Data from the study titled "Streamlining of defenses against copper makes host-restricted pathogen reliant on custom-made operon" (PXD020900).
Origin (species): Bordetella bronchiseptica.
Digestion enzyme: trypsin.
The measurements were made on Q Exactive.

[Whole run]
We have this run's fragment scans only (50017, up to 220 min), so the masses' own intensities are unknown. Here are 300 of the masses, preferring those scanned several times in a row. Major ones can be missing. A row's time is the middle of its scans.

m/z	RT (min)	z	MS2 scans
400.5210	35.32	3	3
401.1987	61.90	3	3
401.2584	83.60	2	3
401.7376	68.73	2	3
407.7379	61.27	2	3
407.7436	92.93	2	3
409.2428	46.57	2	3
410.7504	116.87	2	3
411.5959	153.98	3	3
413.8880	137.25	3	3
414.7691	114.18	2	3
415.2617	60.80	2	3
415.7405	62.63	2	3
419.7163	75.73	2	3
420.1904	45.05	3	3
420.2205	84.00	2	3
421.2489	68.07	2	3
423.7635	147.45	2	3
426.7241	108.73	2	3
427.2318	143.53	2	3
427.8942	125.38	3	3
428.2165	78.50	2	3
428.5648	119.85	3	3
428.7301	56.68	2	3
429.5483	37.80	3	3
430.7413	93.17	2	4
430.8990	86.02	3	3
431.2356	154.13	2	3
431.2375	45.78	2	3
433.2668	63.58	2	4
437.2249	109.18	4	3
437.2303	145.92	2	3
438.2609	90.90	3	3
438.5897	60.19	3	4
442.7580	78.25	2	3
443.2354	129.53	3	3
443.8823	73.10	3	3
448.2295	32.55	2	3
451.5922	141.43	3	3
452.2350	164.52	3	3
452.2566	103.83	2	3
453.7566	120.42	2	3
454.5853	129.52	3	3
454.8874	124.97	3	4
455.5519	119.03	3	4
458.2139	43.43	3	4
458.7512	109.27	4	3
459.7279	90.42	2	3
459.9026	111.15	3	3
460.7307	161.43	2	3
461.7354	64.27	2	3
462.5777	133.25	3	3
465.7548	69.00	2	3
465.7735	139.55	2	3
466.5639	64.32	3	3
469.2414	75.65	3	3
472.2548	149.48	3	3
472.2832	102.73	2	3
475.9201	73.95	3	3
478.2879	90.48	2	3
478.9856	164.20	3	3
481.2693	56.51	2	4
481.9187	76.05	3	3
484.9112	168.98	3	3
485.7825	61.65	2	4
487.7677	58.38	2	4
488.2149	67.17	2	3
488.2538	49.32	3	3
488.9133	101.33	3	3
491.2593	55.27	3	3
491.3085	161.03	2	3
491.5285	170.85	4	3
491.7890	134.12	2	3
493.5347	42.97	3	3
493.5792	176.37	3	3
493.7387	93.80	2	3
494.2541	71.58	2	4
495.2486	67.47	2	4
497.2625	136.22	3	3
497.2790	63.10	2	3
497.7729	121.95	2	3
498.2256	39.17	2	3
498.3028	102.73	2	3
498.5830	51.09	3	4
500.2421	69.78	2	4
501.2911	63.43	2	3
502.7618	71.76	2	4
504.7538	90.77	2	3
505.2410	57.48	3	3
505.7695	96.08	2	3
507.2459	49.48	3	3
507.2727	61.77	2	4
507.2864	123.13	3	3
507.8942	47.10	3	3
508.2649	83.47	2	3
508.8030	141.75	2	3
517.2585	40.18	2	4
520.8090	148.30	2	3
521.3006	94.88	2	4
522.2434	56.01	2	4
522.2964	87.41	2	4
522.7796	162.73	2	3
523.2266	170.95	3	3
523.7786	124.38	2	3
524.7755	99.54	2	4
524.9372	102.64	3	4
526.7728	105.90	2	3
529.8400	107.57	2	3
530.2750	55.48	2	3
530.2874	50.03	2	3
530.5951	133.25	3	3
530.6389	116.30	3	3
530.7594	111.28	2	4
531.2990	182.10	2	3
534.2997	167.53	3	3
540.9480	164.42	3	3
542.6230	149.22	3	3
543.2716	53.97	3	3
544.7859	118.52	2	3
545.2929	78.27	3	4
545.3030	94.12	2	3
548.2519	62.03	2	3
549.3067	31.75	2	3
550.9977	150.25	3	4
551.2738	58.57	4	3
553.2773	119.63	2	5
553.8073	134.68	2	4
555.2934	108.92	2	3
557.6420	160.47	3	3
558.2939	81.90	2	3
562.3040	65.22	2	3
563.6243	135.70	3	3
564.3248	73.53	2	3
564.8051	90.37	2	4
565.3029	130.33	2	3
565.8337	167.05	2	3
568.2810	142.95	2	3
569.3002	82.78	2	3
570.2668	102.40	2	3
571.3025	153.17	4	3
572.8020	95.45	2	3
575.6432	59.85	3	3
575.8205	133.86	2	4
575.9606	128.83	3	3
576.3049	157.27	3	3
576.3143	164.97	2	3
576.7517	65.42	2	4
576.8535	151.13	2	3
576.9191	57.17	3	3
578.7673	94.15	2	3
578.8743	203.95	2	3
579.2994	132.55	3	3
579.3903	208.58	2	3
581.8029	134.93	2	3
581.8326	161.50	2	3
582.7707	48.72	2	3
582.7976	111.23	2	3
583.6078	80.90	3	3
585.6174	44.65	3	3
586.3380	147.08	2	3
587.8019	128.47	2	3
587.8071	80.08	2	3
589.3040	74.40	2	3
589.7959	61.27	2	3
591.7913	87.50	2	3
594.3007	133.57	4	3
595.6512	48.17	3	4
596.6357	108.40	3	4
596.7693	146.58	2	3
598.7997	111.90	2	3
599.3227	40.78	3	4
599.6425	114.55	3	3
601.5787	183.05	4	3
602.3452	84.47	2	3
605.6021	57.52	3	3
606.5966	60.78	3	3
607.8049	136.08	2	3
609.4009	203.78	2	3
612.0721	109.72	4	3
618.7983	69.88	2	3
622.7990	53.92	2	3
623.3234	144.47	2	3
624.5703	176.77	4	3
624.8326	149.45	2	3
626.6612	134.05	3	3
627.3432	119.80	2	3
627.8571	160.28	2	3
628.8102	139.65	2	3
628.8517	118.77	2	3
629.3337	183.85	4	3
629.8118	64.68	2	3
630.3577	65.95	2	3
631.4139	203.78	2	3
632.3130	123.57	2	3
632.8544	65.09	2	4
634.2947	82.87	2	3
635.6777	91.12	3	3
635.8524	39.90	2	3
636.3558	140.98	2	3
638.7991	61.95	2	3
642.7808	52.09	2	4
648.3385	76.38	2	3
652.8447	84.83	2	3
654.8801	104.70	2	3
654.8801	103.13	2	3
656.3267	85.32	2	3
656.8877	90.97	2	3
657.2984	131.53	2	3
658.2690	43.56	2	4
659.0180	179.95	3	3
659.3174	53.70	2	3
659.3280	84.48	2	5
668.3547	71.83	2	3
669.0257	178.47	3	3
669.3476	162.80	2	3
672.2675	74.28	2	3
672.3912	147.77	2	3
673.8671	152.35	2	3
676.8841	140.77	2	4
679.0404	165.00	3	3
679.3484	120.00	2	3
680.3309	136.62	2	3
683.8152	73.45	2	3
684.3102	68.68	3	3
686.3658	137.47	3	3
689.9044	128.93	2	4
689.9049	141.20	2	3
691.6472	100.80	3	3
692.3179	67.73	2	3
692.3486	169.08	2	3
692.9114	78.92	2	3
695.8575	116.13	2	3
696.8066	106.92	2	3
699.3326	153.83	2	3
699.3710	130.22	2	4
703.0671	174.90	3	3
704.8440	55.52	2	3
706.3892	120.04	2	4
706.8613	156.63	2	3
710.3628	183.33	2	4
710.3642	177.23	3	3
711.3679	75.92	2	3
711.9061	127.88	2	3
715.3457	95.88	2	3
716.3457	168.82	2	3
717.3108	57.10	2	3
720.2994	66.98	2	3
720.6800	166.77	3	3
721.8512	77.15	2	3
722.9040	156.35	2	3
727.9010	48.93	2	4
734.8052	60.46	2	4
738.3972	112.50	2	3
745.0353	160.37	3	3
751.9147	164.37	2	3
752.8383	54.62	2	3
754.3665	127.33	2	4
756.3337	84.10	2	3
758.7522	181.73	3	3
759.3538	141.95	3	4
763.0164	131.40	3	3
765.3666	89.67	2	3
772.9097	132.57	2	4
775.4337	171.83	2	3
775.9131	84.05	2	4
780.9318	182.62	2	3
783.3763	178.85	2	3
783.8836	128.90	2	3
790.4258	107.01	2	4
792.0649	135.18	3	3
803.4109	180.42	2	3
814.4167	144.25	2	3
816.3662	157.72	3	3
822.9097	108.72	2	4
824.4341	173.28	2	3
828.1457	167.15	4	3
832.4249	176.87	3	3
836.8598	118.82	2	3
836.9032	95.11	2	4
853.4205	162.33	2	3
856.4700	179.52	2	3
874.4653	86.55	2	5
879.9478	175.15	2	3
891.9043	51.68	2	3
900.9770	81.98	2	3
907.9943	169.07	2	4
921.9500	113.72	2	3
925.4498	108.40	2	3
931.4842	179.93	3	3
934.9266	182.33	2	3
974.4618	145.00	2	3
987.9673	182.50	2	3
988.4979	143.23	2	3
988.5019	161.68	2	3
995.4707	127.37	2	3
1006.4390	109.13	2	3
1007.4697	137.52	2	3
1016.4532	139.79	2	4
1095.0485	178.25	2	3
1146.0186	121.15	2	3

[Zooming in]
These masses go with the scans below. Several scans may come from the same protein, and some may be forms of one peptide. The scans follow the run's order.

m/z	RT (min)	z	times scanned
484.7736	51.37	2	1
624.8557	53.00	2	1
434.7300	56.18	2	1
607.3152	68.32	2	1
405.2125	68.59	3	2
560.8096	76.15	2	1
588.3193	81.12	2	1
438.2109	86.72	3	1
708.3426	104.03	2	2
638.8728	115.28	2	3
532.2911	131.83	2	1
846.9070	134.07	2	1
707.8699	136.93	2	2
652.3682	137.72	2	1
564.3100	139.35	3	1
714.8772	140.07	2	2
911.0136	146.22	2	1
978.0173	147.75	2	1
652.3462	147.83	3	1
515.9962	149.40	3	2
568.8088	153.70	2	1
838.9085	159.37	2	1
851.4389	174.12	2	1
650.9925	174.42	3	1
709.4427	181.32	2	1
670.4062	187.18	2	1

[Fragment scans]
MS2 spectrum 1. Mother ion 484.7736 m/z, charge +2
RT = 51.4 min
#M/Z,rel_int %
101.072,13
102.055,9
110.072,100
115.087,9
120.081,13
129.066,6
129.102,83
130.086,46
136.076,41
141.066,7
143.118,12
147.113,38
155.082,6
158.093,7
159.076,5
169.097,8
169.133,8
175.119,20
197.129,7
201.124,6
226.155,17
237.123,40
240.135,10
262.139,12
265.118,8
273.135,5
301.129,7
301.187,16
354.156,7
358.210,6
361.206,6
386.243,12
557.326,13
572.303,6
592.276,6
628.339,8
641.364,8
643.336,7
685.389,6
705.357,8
Fragment ions: none made
Putative peptide: unassigned

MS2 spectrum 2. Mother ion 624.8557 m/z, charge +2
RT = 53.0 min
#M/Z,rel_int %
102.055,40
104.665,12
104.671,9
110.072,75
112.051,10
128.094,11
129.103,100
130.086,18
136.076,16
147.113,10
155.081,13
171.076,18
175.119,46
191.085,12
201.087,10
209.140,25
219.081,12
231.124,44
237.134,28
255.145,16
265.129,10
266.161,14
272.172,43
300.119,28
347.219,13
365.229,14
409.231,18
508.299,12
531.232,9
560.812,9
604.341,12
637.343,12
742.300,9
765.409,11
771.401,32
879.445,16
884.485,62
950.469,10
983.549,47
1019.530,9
Fragment ions: 175.12 y1 | 272.17 y2 | 771.40 y7 | 884.49 y8 | 983.55 y9 | 560.81 y10²⁺ | 266.16 b2 | 365.23 b3 | 255.15 y2-NH3 | 347.22 b3-H2O | 209.14 internal HV-CO | 237.13 internal HV | 102.06 imm. E | 110.07 imm. H
Putative peptide: KHVLGEEIAPR (confidence 99%)

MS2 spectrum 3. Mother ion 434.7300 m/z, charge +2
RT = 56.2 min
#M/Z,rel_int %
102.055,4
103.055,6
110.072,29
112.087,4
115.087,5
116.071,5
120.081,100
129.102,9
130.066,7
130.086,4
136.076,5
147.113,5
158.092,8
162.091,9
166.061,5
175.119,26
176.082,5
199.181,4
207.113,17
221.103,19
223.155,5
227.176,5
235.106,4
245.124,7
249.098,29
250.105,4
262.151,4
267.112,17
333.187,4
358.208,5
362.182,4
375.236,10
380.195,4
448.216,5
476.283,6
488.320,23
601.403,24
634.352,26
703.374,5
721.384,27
Fragment ions: 175.12 y1 | 375.24 y3 | 476.28 y4 | 634.35 y6 | 721.38 y7 | 235.11 b2 | 158.09 y1-NH3 | 358.21 y3-NH3 | 703.37 y7-H2O | 207.11 a2 | 112.09 imm. R-NH3 | 120.08 imm. F
Putative peptide: FSGTTSLR (confidence 98%)

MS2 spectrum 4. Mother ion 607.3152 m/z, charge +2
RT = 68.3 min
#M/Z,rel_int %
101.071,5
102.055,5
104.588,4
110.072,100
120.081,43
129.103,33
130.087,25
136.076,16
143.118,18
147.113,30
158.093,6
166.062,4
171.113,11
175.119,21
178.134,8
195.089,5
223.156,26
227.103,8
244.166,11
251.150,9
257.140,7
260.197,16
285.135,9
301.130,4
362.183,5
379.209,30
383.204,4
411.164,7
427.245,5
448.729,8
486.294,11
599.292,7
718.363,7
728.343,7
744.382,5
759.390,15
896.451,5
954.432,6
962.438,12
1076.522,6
Fragment ions: 147.11 y1 | 260.20 y2 | 486.29 y4 | 759.39 y7 | 896.45 y8 | 448.73 y8²⁺ | 171.11 b2 | 599.29 b6 | 728.34 b7 | 954.43 b9 | 129.10 y1-H2O | 130.09 y1-NH3 | 143.12 a2 | 195.09 internal HG | 227.10 internal EP | 257.14 internal FH-CO | 285.14 internal FH | 411.16 internal HGSE | 102.06 imm. E | 110.07 imm. H | 120.08 imm. F
Putative peptide: AVFHGSEPELK (confidence 99%)

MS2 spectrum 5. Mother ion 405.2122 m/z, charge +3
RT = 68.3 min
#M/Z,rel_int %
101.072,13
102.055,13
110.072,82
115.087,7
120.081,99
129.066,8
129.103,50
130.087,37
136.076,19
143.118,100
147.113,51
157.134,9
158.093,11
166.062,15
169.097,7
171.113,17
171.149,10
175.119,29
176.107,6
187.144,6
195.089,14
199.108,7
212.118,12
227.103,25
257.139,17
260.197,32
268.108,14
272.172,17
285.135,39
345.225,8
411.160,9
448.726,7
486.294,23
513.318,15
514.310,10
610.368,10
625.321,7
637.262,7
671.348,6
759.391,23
Same neutral mass as scan 4, in a different charge state and at about the same time. The peaks in common include that scan's b2, y1, y2, y4, y7 and y8²⁺.
Fragment ions: 147.11 y1 | 260.20 y2 | 486.29 y4 | 759.39 y7 | 448.73 y8²⁺ | 171.11 b2 | 129.10 y1-H2O | 130.09 y1-NH3 | 143.12 a2 | 195.09 internal HG | 199.11 internal EP-CO | 227.10 internal EP | 257.14 internal FH-CO | 285.14 internal FH | 411.16 internal HGSE | 102.06 imm. E | 110.07 imm. H | 120.08 imm. F
Putative peptide: AVFHGSEPELK (confidence 99%)

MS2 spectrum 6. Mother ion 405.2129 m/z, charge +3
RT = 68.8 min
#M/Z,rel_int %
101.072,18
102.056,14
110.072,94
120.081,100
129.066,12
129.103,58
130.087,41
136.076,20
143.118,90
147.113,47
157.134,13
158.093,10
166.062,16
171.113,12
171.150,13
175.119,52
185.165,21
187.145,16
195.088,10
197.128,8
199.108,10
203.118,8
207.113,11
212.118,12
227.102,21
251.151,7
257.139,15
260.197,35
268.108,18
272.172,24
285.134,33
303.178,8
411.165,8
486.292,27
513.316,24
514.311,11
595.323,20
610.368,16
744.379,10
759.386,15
Same neutral mass as scan 4, in a different charge state. Shared peaks include that scan's b2, y1, y2, y4 and y7.
Fragment ions: 147.11 y1 | 260.20 y2 | 486.29 y4 | 759.39 y7 | 171.11 b2 | 129.10 y1-H2O | 130.09 y1-NH3 | 143.12 a2 | 195.09 internal HG | 199.11 internal EP-CO | 227.10 internal EP | 257.14 internal FH-CO | 285.13 internal FH | 411.17 internal HGSE | 102.06 imm. E | 110.07 imm. H | 120.08 imm. F
Putative peptide: AVFHGSEPELK (confidence 99%)

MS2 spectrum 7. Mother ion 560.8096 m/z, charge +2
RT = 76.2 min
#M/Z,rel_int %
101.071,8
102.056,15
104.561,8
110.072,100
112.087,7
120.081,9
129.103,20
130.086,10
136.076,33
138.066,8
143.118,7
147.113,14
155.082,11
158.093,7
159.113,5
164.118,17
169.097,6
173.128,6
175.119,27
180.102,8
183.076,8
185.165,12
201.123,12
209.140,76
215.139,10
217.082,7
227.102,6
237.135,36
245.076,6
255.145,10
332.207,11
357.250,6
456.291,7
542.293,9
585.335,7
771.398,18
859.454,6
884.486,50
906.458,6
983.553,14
Compared with scan 2, this peptide measures about 128.09 Da lighter. Recurring here: scan 2's y1, y7, y8 and y9. Moved by the same mass: that scan's b3 to 237.14 (b2 here).
Fragment ions: 175.12 y1 | 456.29 y4 | 585.34 y5 | 771.40 y7 | 884.49 y8 | 983.55 y9 | 237.14 b2 | 158.09 y1-NH3 | 255.15 y2-NH3 | 332.21 b3-H2O | 209.14 a2 | 169.10 internal AP | 102.06 imm. E | 110.07 imm. H | 112.09 imm. R-NH3
Putative peptide: HVLGEEIAPR (confidence 99%)

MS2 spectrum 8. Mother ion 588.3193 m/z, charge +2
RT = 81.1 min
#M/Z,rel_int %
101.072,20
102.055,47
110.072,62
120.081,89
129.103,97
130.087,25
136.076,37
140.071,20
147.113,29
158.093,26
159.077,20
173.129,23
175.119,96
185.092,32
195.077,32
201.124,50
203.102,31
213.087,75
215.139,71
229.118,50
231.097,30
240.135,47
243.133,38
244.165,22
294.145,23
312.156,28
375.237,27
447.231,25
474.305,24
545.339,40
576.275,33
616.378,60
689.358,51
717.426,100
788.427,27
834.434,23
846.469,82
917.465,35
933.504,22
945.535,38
Fragment ions: 175.12 y1 | 375.24 y3 | 474.31 y4 | 545.34 y5 | 616.38 y6 | 717.43 y7 | 846.47 y8 | 945.54 y9 | 231.10 b2 | 158.09 y1-NH3 | 213.09 b2-H2O | 312.16 b3-H2O | 102.06 a1 | 203.10 a2 | 173.13 internal TV-CO | 201.12 internal TV | 229.12 internal VE
Putative peptide: ETVETAAVVTR (confidence 99%)
Another precursor seems to contribute: ASVEVLESGQR [z=2] - 159.08 b2 | 447.23 y4 | 576.28 y5 | 689.36 y6 | 788.43 y7 | 917.47 y8

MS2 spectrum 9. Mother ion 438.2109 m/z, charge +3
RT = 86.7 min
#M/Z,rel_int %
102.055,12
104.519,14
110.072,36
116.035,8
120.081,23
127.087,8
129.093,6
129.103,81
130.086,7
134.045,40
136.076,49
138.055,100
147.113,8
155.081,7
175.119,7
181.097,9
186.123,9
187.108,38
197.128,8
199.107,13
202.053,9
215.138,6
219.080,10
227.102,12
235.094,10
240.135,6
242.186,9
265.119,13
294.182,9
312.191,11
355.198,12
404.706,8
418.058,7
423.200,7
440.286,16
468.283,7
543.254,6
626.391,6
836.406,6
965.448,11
Fragment ions: none made
Putative peptide: not identified

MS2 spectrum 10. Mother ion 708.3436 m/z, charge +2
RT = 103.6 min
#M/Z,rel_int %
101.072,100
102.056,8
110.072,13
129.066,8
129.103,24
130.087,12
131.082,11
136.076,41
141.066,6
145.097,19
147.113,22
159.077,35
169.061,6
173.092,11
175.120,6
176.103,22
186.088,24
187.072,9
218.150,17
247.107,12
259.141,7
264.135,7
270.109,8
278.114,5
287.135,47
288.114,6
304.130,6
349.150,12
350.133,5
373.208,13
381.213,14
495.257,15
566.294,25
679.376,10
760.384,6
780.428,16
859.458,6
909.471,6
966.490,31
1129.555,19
Fragment ions: 147.11 y1 | 218.15 y2 | 381.21 y3 | 495.26 y4 | 566.29 y5 | 679.38 y6 | 780.43 y7 | 909.47 y8 | 966.49 y9 | 1129.56 y10 | 159.08 b2 | 287.14 b3 | 129.10 y1-H2O | 130.09 y1-NH3 | 141.07 b2-H2O | 270.11 b3-NH3 | 131.08 a2 | 259.14 a3 | 169.06 internal GE-H2O | 186.09 internal GQ | 187.07 internal GE | 278.11 internal NY | 349.15 internal GQY | 350.13 internal YGE | 101.07 imm. Q | 102.06 imm. E | 136.08 imm. Y
Putative peptide: TGQYGETIANYAK (confidence 99%)

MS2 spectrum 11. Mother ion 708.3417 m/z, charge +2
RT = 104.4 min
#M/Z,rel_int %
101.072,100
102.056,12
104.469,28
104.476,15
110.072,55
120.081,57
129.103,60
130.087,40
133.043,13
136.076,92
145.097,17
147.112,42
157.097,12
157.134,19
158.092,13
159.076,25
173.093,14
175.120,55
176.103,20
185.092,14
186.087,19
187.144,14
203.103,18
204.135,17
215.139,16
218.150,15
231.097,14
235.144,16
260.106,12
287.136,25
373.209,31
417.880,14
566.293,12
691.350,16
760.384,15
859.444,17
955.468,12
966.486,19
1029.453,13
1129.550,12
The same precursor as scan 10. Recurring here: scan 10's b2, b3, y1, y2, y5, y9 and y10.
Fragment ions: 147.11 y1 | 218.15 y2 | 566.29 y5 | 966.49 y9 | 1129.55 y10 | 159.08 b2 | 287.14 b3 | 129.10 y1-H2O | 130.09 y1-NH3 | 101.07 imm. Q | 102.06 imm. E | 136.08 imm. Y
Putative peptide: TGQYGETIANYAK (confidence 99%)

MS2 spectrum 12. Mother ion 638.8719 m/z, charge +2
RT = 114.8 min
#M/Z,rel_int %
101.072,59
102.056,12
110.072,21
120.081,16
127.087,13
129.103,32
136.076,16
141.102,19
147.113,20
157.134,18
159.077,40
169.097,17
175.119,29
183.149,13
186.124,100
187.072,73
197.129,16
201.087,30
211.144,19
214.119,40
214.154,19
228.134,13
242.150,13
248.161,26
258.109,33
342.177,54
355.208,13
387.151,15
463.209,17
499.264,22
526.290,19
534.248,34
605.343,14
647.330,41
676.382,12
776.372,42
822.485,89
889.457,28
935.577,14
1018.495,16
Fragment ions: 147.11 y1 | 355.21 y3 | 499.26 y5 | 822.49 y8 | 935.58 y9 | 214.12 b2 | 342.18 b3 | 129.10 y1-H2O | 186.12 a2 | 605.34 internal PLISGH | 101.07 imm. Q | 110.07 imm. H
Putative peptide: NVQLPLISGHAK (confidence 99%)

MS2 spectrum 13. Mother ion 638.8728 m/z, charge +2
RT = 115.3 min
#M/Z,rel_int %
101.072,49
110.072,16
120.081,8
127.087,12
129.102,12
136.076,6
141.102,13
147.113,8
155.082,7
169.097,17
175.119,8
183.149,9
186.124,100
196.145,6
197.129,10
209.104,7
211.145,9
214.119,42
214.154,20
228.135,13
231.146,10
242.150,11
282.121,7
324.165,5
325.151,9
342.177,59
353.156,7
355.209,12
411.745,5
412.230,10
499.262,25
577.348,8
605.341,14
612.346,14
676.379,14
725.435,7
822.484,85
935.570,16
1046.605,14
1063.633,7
The same precursor as scan 12. Recurring here: that scan's b2, b3, y1, y3, y5, y8 and y9.
Fragment ions: 147.11 y1 | 355.21 y3 | 412.23 y4 | 499.26 y5 | 612.35 y6 | 725.44 y7 | 822.48 y8 | 411.75 y8²⁺ | 935.57 y9 | 1063.63 y10 | 214.12 b2 | 342.18 b3 | 129.10 y1-H2O | 1046.61 y10-NH3 | 324.17 b3-H2O | 325.15 b3-NH3 | 186.12 a2 | 183.15 internal LP-CO | 209.10 internal HA | 211.15 internal LP | 214.15 internal QL-CO | 228.14 internal VQ | 242.15 internal QL | 282.12 internal SGH | 353.16 internal SGHA | 605.34 internal PLISGH | 101.07 imm. Q | 110.07 imm. H
Putative peptide: NVQLPLISGHAK (confidence 99%)

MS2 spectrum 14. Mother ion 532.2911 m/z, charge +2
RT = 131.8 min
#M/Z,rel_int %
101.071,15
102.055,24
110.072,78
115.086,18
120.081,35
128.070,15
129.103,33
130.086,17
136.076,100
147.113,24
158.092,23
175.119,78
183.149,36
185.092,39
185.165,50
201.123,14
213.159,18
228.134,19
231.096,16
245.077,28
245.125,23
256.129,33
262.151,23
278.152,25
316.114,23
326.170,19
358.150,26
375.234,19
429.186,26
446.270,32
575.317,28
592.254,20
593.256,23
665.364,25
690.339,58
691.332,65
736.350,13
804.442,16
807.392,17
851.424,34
Fragment ions: 175.12 y1 | 262.15 y2 | 446.27 y4 | 575.32 y5 | 690.34 y6 | 158.09 y1-NH3 | 245.13 y2-NH3 | 102.06 imm. E | 120.08 imm. F
Putative peptide: FLLDELASR (confidence 80%)

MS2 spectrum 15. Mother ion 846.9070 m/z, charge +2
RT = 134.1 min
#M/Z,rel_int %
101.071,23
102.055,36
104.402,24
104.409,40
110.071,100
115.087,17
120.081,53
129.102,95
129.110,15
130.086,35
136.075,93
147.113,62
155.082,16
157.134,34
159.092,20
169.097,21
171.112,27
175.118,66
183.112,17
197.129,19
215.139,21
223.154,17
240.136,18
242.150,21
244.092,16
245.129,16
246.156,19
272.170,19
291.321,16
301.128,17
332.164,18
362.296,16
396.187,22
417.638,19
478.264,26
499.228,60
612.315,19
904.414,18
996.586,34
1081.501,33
Fragment ions: 147.11 y1 | 478.26 y4 | 1081.50 y10 | 499.23 b4 | 612.32 b5 | 129.10 y1-H2O | 130.09 y1-NH3 | 904.41 y9-CH4SO | 171.11 a2 | 245.13 internal PF | 301.13 internal YH | 110.07 imm. H | 120.08 imm. F | 136.08 imm. Y
Putative peptide: TPYHIIGGDM[Oxidation]NPFSK (confidence 90%)

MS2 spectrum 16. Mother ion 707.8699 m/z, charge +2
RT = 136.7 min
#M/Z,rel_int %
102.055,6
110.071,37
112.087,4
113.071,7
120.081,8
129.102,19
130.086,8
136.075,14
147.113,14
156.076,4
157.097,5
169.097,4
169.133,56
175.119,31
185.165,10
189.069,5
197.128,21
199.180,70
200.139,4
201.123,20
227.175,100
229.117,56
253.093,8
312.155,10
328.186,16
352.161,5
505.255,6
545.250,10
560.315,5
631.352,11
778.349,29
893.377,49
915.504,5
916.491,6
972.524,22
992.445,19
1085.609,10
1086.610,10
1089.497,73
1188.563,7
Fragment ions: 175.12 y1 | 505.26 y4 | 778.35 y7 | 893.38 y8 | 992.45 y9 | 1089.50 y10 | 545.25 y10²⁺ | 1188.56 y11 | 227.18 b2 | 352.16 y6-H2O²⁺ | 199.18 a2 | 169.13 internal VP-CO | 197.13 internal VP | 312.16 internal PVD | 102.06 imm. E | 112.09 imm. R-NH3
Putative peptide: ILVPVDGSEC[Carbamidomethyl]AVR (confidence 99%)
Another precursor seems to contribute: VEVIGGNIATAAAAR [z=2] - 229.12 b2 | 328.19 b3 | 560.32 y6 | 631.35 y7 | 915.50 y10 | 972.52 y11 | 1085.61 y12

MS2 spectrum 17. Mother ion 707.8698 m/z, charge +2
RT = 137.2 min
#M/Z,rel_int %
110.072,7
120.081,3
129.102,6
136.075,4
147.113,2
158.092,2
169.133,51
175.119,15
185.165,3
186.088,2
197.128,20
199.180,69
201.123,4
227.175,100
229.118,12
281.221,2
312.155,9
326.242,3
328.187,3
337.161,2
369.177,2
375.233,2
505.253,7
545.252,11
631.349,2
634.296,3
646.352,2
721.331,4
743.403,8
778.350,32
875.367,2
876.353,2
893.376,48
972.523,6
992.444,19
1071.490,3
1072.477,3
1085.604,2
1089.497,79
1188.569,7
Same precursor as scan 16. Recurring here: scan 16's y1, y4, y7, y8, y9, y10, y10²⁺ and y11.
Fragment ions: 175.12 y1 | 505.25 y4 | 634.30 y5 | 721.33 y6 | 778.35 y7 | 893.38 y8 | 992.44 y9 | 1089.50 y10 | 545.25 y10²⁺ | 1188.57 y11 | 227.18 b2 | 326.24 b3 | 158.09 y1-NH3 | 875.37 y8-H2O | 876.35 y8-NH3 | 1071.49 y10-H2O | 1072.48 y10-NH3 | 199.18 a2 | 169.13 internal VP-CO | 197.13 internal VP | 312.16 internal PVD | 369.18 internal PVDG
Putative peptide: ILVPVDGSEC[Carbamidomethyl]AVR (confidence 99%)

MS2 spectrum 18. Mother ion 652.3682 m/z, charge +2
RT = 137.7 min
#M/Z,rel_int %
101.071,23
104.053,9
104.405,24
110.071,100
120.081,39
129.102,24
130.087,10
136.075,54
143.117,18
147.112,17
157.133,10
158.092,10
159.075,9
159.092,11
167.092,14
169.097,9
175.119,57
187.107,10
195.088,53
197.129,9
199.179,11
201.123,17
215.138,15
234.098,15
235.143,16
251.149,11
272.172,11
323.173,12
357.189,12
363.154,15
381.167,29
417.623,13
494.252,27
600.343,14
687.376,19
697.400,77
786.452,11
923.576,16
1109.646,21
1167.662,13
Fragment ions: 175.12 y1 | 600.34 y6 | 697.40 y7 | 923.58 y9 | 1109.65 y10 | 195.09 b2 | 381.17 b3 | 494.25 b4 | 158.09 y1-NH3 | 363.15 b3-H2O | 167.09 a2 | 169.10 internal PA | 201.12 internal VT | 323.17 internal PGPA | 110.07 imm. H | 159.09 imm. W
Putative peptide: HGWLIPGPAVTR (confidence 99%)

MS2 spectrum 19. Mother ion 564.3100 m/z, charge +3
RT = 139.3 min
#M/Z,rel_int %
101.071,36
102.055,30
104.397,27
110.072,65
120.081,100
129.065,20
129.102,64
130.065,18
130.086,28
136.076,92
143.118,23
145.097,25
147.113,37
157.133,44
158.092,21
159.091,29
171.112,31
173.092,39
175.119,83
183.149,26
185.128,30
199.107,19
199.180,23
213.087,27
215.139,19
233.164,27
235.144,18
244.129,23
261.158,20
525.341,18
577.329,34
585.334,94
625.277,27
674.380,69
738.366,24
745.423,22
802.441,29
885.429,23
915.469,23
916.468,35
Fragment ions: 175.12 y1 | 585.33 y5 | 185.13 b2 | 158.09 y1-NH3 | 157.13 a2 | 102.06 imm. E | 110.07 imm. H
Putative peptide: LASSLHTLAPDPEALR (confidence 60%)

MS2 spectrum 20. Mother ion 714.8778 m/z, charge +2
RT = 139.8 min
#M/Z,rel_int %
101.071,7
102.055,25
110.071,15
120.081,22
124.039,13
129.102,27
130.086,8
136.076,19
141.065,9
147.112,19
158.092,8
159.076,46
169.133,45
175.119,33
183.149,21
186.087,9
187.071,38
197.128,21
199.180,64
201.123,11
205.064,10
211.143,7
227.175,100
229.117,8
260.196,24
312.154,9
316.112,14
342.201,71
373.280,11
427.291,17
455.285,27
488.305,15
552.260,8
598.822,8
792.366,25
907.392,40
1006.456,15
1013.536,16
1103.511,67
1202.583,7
Relative to scan 16, this peptide measures about 14.02 Da heavier. Shared peaks include scan 16's b2 and y1. Moved by the same mass, divided by the ion's charge: that scan's y7 to 792.37, y8 to 907.39, y9 to 1006.46, y10 to 1103.51, y10²⁺ to 552.26.
Fragment ions: 175.12 y1 | 792.37 y7 | 907.39 y8 | 1006.46 y9 | 1103.51 y10 | 552.26 y10²⁺ | 1202.58 y11 | 227.18 b2 | 158.09 y1-NH3 | 199.18 a2 | 312.15 internal PVD | 102.06 imm. E
Putative peptide: ILVPVDGSEC[Propionamide]AVR (confidence 65%)

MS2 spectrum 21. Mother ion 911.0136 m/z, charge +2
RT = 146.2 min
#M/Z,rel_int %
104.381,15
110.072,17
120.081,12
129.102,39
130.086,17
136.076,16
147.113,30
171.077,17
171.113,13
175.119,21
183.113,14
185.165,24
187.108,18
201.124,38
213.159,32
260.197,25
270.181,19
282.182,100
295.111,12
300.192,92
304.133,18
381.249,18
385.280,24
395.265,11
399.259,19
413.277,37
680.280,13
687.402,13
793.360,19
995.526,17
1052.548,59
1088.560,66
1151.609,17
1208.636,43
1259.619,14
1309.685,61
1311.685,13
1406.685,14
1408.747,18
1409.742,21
Fragment ions: 147.11 y1 | 260.20 y2 | 687.40 y6 | 995.53 y10 | 1052.55 y11 | 1151.61 y12 | 1208.64 y13 | 1309.69 y14 | 1408.75 y15 | 201.12 b2 | 300.19 b3 | 413.28 b4 | 129.10 y1-H2O | 130.09 y1-NH3 | 183.11 b2-H2O | 282.18 b3-H2O | 395.27 b4-H2O | 385.28 a4 | 185.17 internal VL-CO | 187.11 internal SV | 213.16 internal VL | 399.26 internal SVLV | 110.07 imm. H | 1409.74 y15+i
Putative peptide: ISVLVTGVGGGGHGEQILK (confidence 99%)
Another precursor seems to contribute: IGVM[Oxidation]FGNPETTTGGNALK [z=2] - 171.11 b2 | 270.18 b3 | 1088.56 y11 | 1259.62 y13 | 1406.69 y14

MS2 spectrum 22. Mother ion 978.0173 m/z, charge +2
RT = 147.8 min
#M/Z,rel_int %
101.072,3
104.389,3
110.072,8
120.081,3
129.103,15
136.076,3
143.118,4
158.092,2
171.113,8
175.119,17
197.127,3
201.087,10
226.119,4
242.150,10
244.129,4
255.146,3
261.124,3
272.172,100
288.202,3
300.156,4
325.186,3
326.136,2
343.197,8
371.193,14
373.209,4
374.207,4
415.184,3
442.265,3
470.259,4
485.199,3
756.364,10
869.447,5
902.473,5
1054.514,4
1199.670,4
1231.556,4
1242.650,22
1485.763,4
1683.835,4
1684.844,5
Fragment ions: 175.12 y1 | 272.17 y2 | 756.36 y7 | 869.45 y8 | 1242.65 y11 | 1485.76 y13 | 171.11 b2 | 242.15 b3 | 371.19 b4 | 470.26 b5 | 1199.67 b11 | 158.09 y1-NH3 | 255.15 y2-NH3 | 143.12 a2 | 343.20 a4 | 442.27 a5 | 201.09 internal AE | 244.13 internal DK | 261.12 internal PY | 300.16 internal AEV | 374.21 internal PYI | 415.18 internal AEVD | 485.20 internal PSAND | 136.08 imm. Y
Putative peptide: GLAEVDKPYILPSANDPR (confidence 99%)

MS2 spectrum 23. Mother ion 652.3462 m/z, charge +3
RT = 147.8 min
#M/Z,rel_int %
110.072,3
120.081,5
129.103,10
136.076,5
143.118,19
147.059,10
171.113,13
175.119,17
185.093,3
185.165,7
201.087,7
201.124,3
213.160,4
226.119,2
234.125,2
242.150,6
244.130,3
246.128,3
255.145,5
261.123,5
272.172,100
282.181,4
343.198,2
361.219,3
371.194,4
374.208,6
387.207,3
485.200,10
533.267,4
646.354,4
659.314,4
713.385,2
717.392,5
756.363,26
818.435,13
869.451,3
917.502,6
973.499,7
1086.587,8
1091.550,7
Same neutral mass as scan 22, in a different charge state and at about the same time. The peaks in common include that scan's b2, b3, b4, y1, y2, y7 and y8.
Fragment ions: 175.12 y1 | 272.17 y2 | 659.31 y6 | 756.36 y7 | 869.45 y8 | 171.11 b2 | 242.15 b3 | 371.19 b4 | 713.39 b7 | 973.50 b9 | 1086.59 b10 | 255.15 y2-NH3 | 143.12 a2 | 343.20 a4 | 185.09 internal PS | 201.09 internal AE | 244.13 internal DK | 261.12 internal PY | 374.21 internal PYI | 485.20 internal PSAND | 136.08 imm. Y
Putative peptide: GLAEVDKPYILPSANDPR (confidence 99%)

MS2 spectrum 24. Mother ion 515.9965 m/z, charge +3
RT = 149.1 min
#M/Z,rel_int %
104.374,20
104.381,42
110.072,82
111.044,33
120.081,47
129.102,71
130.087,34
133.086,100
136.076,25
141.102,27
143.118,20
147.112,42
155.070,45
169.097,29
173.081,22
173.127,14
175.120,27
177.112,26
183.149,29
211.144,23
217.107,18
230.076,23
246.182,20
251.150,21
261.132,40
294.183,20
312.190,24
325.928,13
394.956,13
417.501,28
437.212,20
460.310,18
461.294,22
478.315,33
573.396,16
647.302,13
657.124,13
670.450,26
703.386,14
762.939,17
Fragment ions: 147.11 y1 | 246.18 y2 | 460.31 y4 | 573.40 y5 | 670.45 y6 | 478.32 b4 | 129.10 y1-H2O | 130.09 y1-NH3 | 211.14 b2-NH3 | 461.29 b4-NH3 | 294.18 internal PIT-H2O | 312.19 internal PIT | 437.21 internal HLAD | 110.07 imm. H
Putative peptide: KVIHLADVPITLVK (confidence 90%)

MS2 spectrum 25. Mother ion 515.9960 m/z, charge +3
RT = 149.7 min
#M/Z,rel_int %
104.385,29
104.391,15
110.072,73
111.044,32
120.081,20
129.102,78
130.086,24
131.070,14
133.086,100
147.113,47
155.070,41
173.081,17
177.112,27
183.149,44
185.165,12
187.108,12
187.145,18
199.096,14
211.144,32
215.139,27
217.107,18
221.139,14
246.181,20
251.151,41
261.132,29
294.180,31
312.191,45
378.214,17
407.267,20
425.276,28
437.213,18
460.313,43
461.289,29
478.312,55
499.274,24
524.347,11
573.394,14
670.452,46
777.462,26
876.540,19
The same precursor as scan 24. Shared peaks include that scan's b4, y1, y2, y4, y5 and y6.
Fragment ions: 147.11 y1 | 246.18 y2 | 460.31 y4 | 573.39 y5 | 670.45 y6 | 478.31 b4 | 777.46 b7 | 876.54 b8 | 129.10 y1-H2O | 130.09 y1-NH3 | 211.14 b2-NH3 | 461.29 b4-NH3 | 294.18 internal PIT-H2O | 312.19 internal PIT | 425.28 internal PITL | 437.21 internal HLAD | 524.35 internal PITLV | 110.07 imm. H
Putative peptide: KVIHLADVPITLVK (confidence 99%)

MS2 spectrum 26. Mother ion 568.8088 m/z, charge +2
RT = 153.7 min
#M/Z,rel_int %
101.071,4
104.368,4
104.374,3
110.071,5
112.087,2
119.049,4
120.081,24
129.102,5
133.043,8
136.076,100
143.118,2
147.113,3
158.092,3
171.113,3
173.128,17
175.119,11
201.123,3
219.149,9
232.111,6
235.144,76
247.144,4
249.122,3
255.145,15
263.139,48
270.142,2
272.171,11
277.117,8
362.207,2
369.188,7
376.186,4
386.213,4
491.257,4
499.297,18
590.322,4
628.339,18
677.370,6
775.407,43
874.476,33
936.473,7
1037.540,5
Fragment ions: 175.12 y1 | 272.17 y2 | 386.21 y3 | 499.30 y4 | 628.34 y5 | 775.41 y6 | 874.48 y7 | 1037.54 y8 | 263.14 b2 | 362.21 b3 | 158.09 y1-NH3 | 255.15 y2-NH3 | 369.19 y3-NH3 | 235.14 a2 | 219.15 internal VF-CO | 247.14 internal VF | 249.12 internal FE-CO | 277.12 internal FE | 376.19 internal VFE | 112.09 imm. R-NH3 | 120.08 imm. F | 136.08 imm. Y
Putative peptide: VYVFEINPR (confidence 99%)

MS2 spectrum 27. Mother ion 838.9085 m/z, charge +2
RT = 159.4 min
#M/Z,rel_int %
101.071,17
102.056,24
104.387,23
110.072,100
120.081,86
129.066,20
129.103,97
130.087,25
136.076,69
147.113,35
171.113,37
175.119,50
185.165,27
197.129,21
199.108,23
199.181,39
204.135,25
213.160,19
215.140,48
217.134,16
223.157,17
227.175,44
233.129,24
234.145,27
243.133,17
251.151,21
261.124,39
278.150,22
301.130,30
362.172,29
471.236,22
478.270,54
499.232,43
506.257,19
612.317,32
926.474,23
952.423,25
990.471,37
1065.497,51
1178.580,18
Against scan 15, this peptide measures about 16.00 Da lighter. Recurring here: scan 15's b4, b5, y1 and y4. Shifted by that mass: that scan's y10 to 1065.50.
Fragment ions: 147.11 y1 | 234.15 y2 | 478.27 y4 | 952.42 y9 | 1065.50 y10 | 1178.58 y11 | 199.11 b2 | 362.17 b3 | 499.23 b4 | 612.32 b5 | 129.10 y1-H2O | 130.09 y1-NH3 | 171.11 a2 | 471.24 a4 | 199.18 internal II-CO | 223.16 internal HI-CO | 227.18 internal II | 233.13 internal PY-CO | 251.15 internal HI | 261.12 internal PY | 301.13 internal YH | 110.07 imm. H | 120.08 imm. F | 136.08 imm. Y
Putative peptide: TPYHIIGGDMNPFSK (confidence 99%)

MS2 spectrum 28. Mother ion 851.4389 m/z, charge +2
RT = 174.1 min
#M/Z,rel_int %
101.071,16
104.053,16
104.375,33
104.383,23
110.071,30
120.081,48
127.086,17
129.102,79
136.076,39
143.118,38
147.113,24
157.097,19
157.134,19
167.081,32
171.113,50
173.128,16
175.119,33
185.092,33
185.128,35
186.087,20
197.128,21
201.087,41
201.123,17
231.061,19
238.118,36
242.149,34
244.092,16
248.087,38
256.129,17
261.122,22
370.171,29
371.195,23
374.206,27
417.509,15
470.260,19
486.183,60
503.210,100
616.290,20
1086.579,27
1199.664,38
Compared with scan 23, the neutral mass is about 253.15 Da lighter. The peaks in common include that scan's b2, b3, b4 and b10. Shifted by that mass: that scan's y7 to 503.21 (y5 here), y8 to 616.29 (y6 here).
Fragment ions: 248.09 y2 | 503.21 y5 | 616.29 y6 | 171.11 b2 | 242.15 b3 | 371.20 b4 | 470.26 b5 | 1086.58 b10 | 1199.66 b11 | 231.06 y2-NH3 | 486.18 y5-NH3 | 143.12 a2 | 157.10 internal PS-CO | 157.13 internal LA-CO | 167.08 internal PS-H2O | 185.09 internal PS | 185.13 internal LA | 186.09 internal AN | 201.09 internal AE | 238.12 internal PSA-H2O | 256.13 internal PSA | 261.12 internal PY | 370.17 internal PSAN | 374.21 internal PYI | 136.08 imm. Y
Putative peptide: GLAEVDKPYILPSAND (confidence 90%)

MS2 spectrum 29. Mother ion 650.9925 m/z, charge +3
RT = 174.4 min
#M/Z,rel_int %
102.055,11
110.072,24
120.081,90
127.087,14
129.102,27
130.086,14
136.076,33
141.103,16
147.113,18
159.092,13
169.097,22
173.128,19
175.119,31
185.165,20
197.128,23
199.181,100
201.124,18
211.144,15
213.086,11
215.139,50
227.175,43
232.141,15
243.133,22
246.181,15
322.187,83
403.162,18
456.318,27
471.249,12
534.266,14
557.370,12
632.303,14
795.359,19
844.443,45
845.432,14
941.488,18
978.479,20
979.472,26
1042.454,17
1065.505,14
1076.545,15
Fragment ions: none made
Putative peptide: none found

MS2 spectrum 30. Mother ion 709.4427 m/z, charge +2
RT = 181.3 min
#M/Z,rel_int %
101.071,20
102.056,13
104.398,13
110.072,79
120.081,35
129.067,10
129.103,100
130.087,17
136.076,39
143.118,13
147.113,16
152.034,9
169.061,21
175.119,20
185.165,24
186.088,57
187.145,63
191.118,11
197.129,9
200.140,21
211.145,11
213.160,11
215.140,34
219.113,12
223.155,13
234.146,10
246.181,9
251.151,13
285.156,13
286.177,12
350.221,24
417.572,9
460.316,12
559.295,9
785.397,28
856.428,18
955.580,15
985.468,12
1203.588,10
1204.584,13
Compared with scan 25, the neutral mass is about 128.10 Da lighter. The peaks in common include scan 25's y1, y2 and y4. Shifted by that mass: scan 25's b4 to 350.22 (b3 here).
Fragment ions: 147.11 y1 | 246.18 y2 | 460.32 y4 | 955.58 y9 | 213.16 b2 | 350.22 b3 | 129.10 y1-H2O | 130.09 y1-NH3 | 185.17 a2 | 110.07 imm. H
Putative peptide: VIHLADVPITLVK (confidence 99%)

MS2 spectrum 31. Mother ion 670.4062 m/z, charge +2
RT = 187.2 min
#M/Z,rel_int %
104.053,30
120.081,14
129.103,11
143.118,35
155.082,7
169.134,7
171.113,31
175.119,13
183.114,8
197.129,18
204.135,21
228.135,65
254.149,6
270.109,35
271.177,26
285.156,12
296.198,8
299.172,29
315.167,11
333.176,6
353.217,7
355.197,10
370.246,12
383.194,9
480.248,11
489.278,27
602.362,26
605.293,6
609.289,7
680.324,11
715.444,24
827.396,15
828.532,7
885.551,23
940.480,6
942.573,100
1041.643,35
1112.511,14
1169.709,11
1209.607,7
Fragment ions: 175.12 y1 | 489.28 y5 | 602.36 y6 | 715.44 y7 | 828.53 y8 | 885.55 y9 | 942.57 y10 | 1041.64 y11 | 1169.71 y13 | 171.11 b2 | 228.14 b3 | 299.17 b4 | 143.12 a2 | 271.18 a4 | 285.16 internal GAVG | 315.17 internal GSVA
Putative peptide: GLGAVGGLLLGSVAR (confidence 99%)
Another precursor seems to contribute: MPGDLFAEFEGK [z=2] - 204.14 y2 | 333.18 y3 | 480.25 y4 | 609.29 y5 | 680.32 y6 | 827.40 y7 | 940.48 y8

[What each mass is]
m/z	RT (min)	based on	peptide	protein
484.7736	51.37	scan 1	unlabelled	-
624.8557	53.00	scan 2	KHVLGEEIAPR	ATP-grasp domain-containing protein (A0A0H3LHL9)
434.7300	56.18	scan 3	FSGTTSLR	ATP-grasp domain-containing protein (A0A0H3LHL9)
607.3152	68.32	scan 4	AVFHGSEPELK	ATP-grasp domain-containing protein (A0A0H3LHL9)
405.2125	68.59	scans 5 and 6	AVFHGSEPELK	ATP-grasp domain-containing protein (A0A0H3LHL9)
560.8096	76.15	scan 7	HVLGEEIAPR	ATP-grasp domain-containing protein (A0A0H3LHL9)
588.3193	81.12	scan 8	ETVETAAVVTR	ydiU
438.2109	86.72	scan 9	unlabelled	-
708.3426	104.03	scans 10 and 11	TGQYGETIANYAK	Universal stress family protein (A0ABR4RE04)
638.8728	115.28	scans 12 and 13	NVQLPLISGHAK	Universal stress family protein (A0ABR4RE04)
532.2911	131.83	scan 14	FLLDELASR (uncertain)	-
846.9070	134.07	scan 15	TPYHIIGGDM[Oxidation]NPFSK	ATP-grasp domain-containing protein (A0A0H3LHL9)
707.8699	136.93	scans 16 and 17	ILVPVDGSEC[Carbamidomethyl]AVR	Universal stress family protein (A0ABR4RE04)
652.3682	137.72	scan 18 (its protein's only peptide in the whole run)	HGWLIPGPAVTR	1,6-anhydro-N-acetylmuramyl-L-alanine amidase AmpD (A0ABR4R9Y1) (rests on one peptide)
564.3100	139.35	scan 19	LASSLHTLAPDPEALR (uncertain)	ydiU, if the peptide is right
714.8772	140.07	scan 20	ILVPVDGSEC[Propionamide]AVR (uncertain)	Universal stress family protein (A0ABR4RE04), if the peptide is right
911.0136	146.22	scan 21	ISVLVTGVGGGGHGEQILK	ATP-grasp domain-containing protein (A0A0H3LHL9)
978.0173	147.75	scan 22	GLAEVDKPYILPSANDPR	ATP-grasp domain-containing protein (A0A0H3LHL9)
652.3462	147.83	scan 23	GLAEVDKPYILPSANDPR	ATP-grasp domain-containing protein (A0A0H3LHL9)
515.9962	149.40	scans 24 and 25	KVIHLADVPITLVK	Universal stress family protein (A0ABR4RE04)
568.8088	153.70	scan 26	VYVFEINPR	ATP-grasp domain-containing protein (A0A0H3LHL9)
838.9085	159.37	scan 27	TPYHIIGGDMNPFSK	ATP-grasp domain-containing protein (A0A0H3LHL9)
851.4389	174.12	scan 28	GLAEVDKPYILPSAND	ATP-grasp domain-containing protein (A0A0H3LHL9)
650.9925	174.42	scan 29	unlabelled	-
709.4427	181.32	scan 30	VIHLADVPITLVK	Universal stress family protein (A0ABR4RE04)
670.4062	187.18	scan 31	GLGAVGGLLLGSVAR	Universal stress family protein (A0ABR4RE04)

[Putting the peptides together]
- Scans 2, 3, 4, 5, 6, 7, 15, 21, 22, 23, 26, 27 and 28: 9 peptides of ATP-grasp domain-containing protein (BB0126, A0A0H3LHL9). These scans cover residues 4-22, 29-61, 77-87, 291-307 and 321-331 of its 356 residues.
- Scans 10, 11, 12, 13, 16, 17, 24, 25, 30 and 31: 6 peptides of Universal stress family protein (L490_2690, A0ABR4RE04). These scans cover residues 4-16, 37-48, 88-100 and 113-141 of its 141 residues. Scan 20 may belong here too.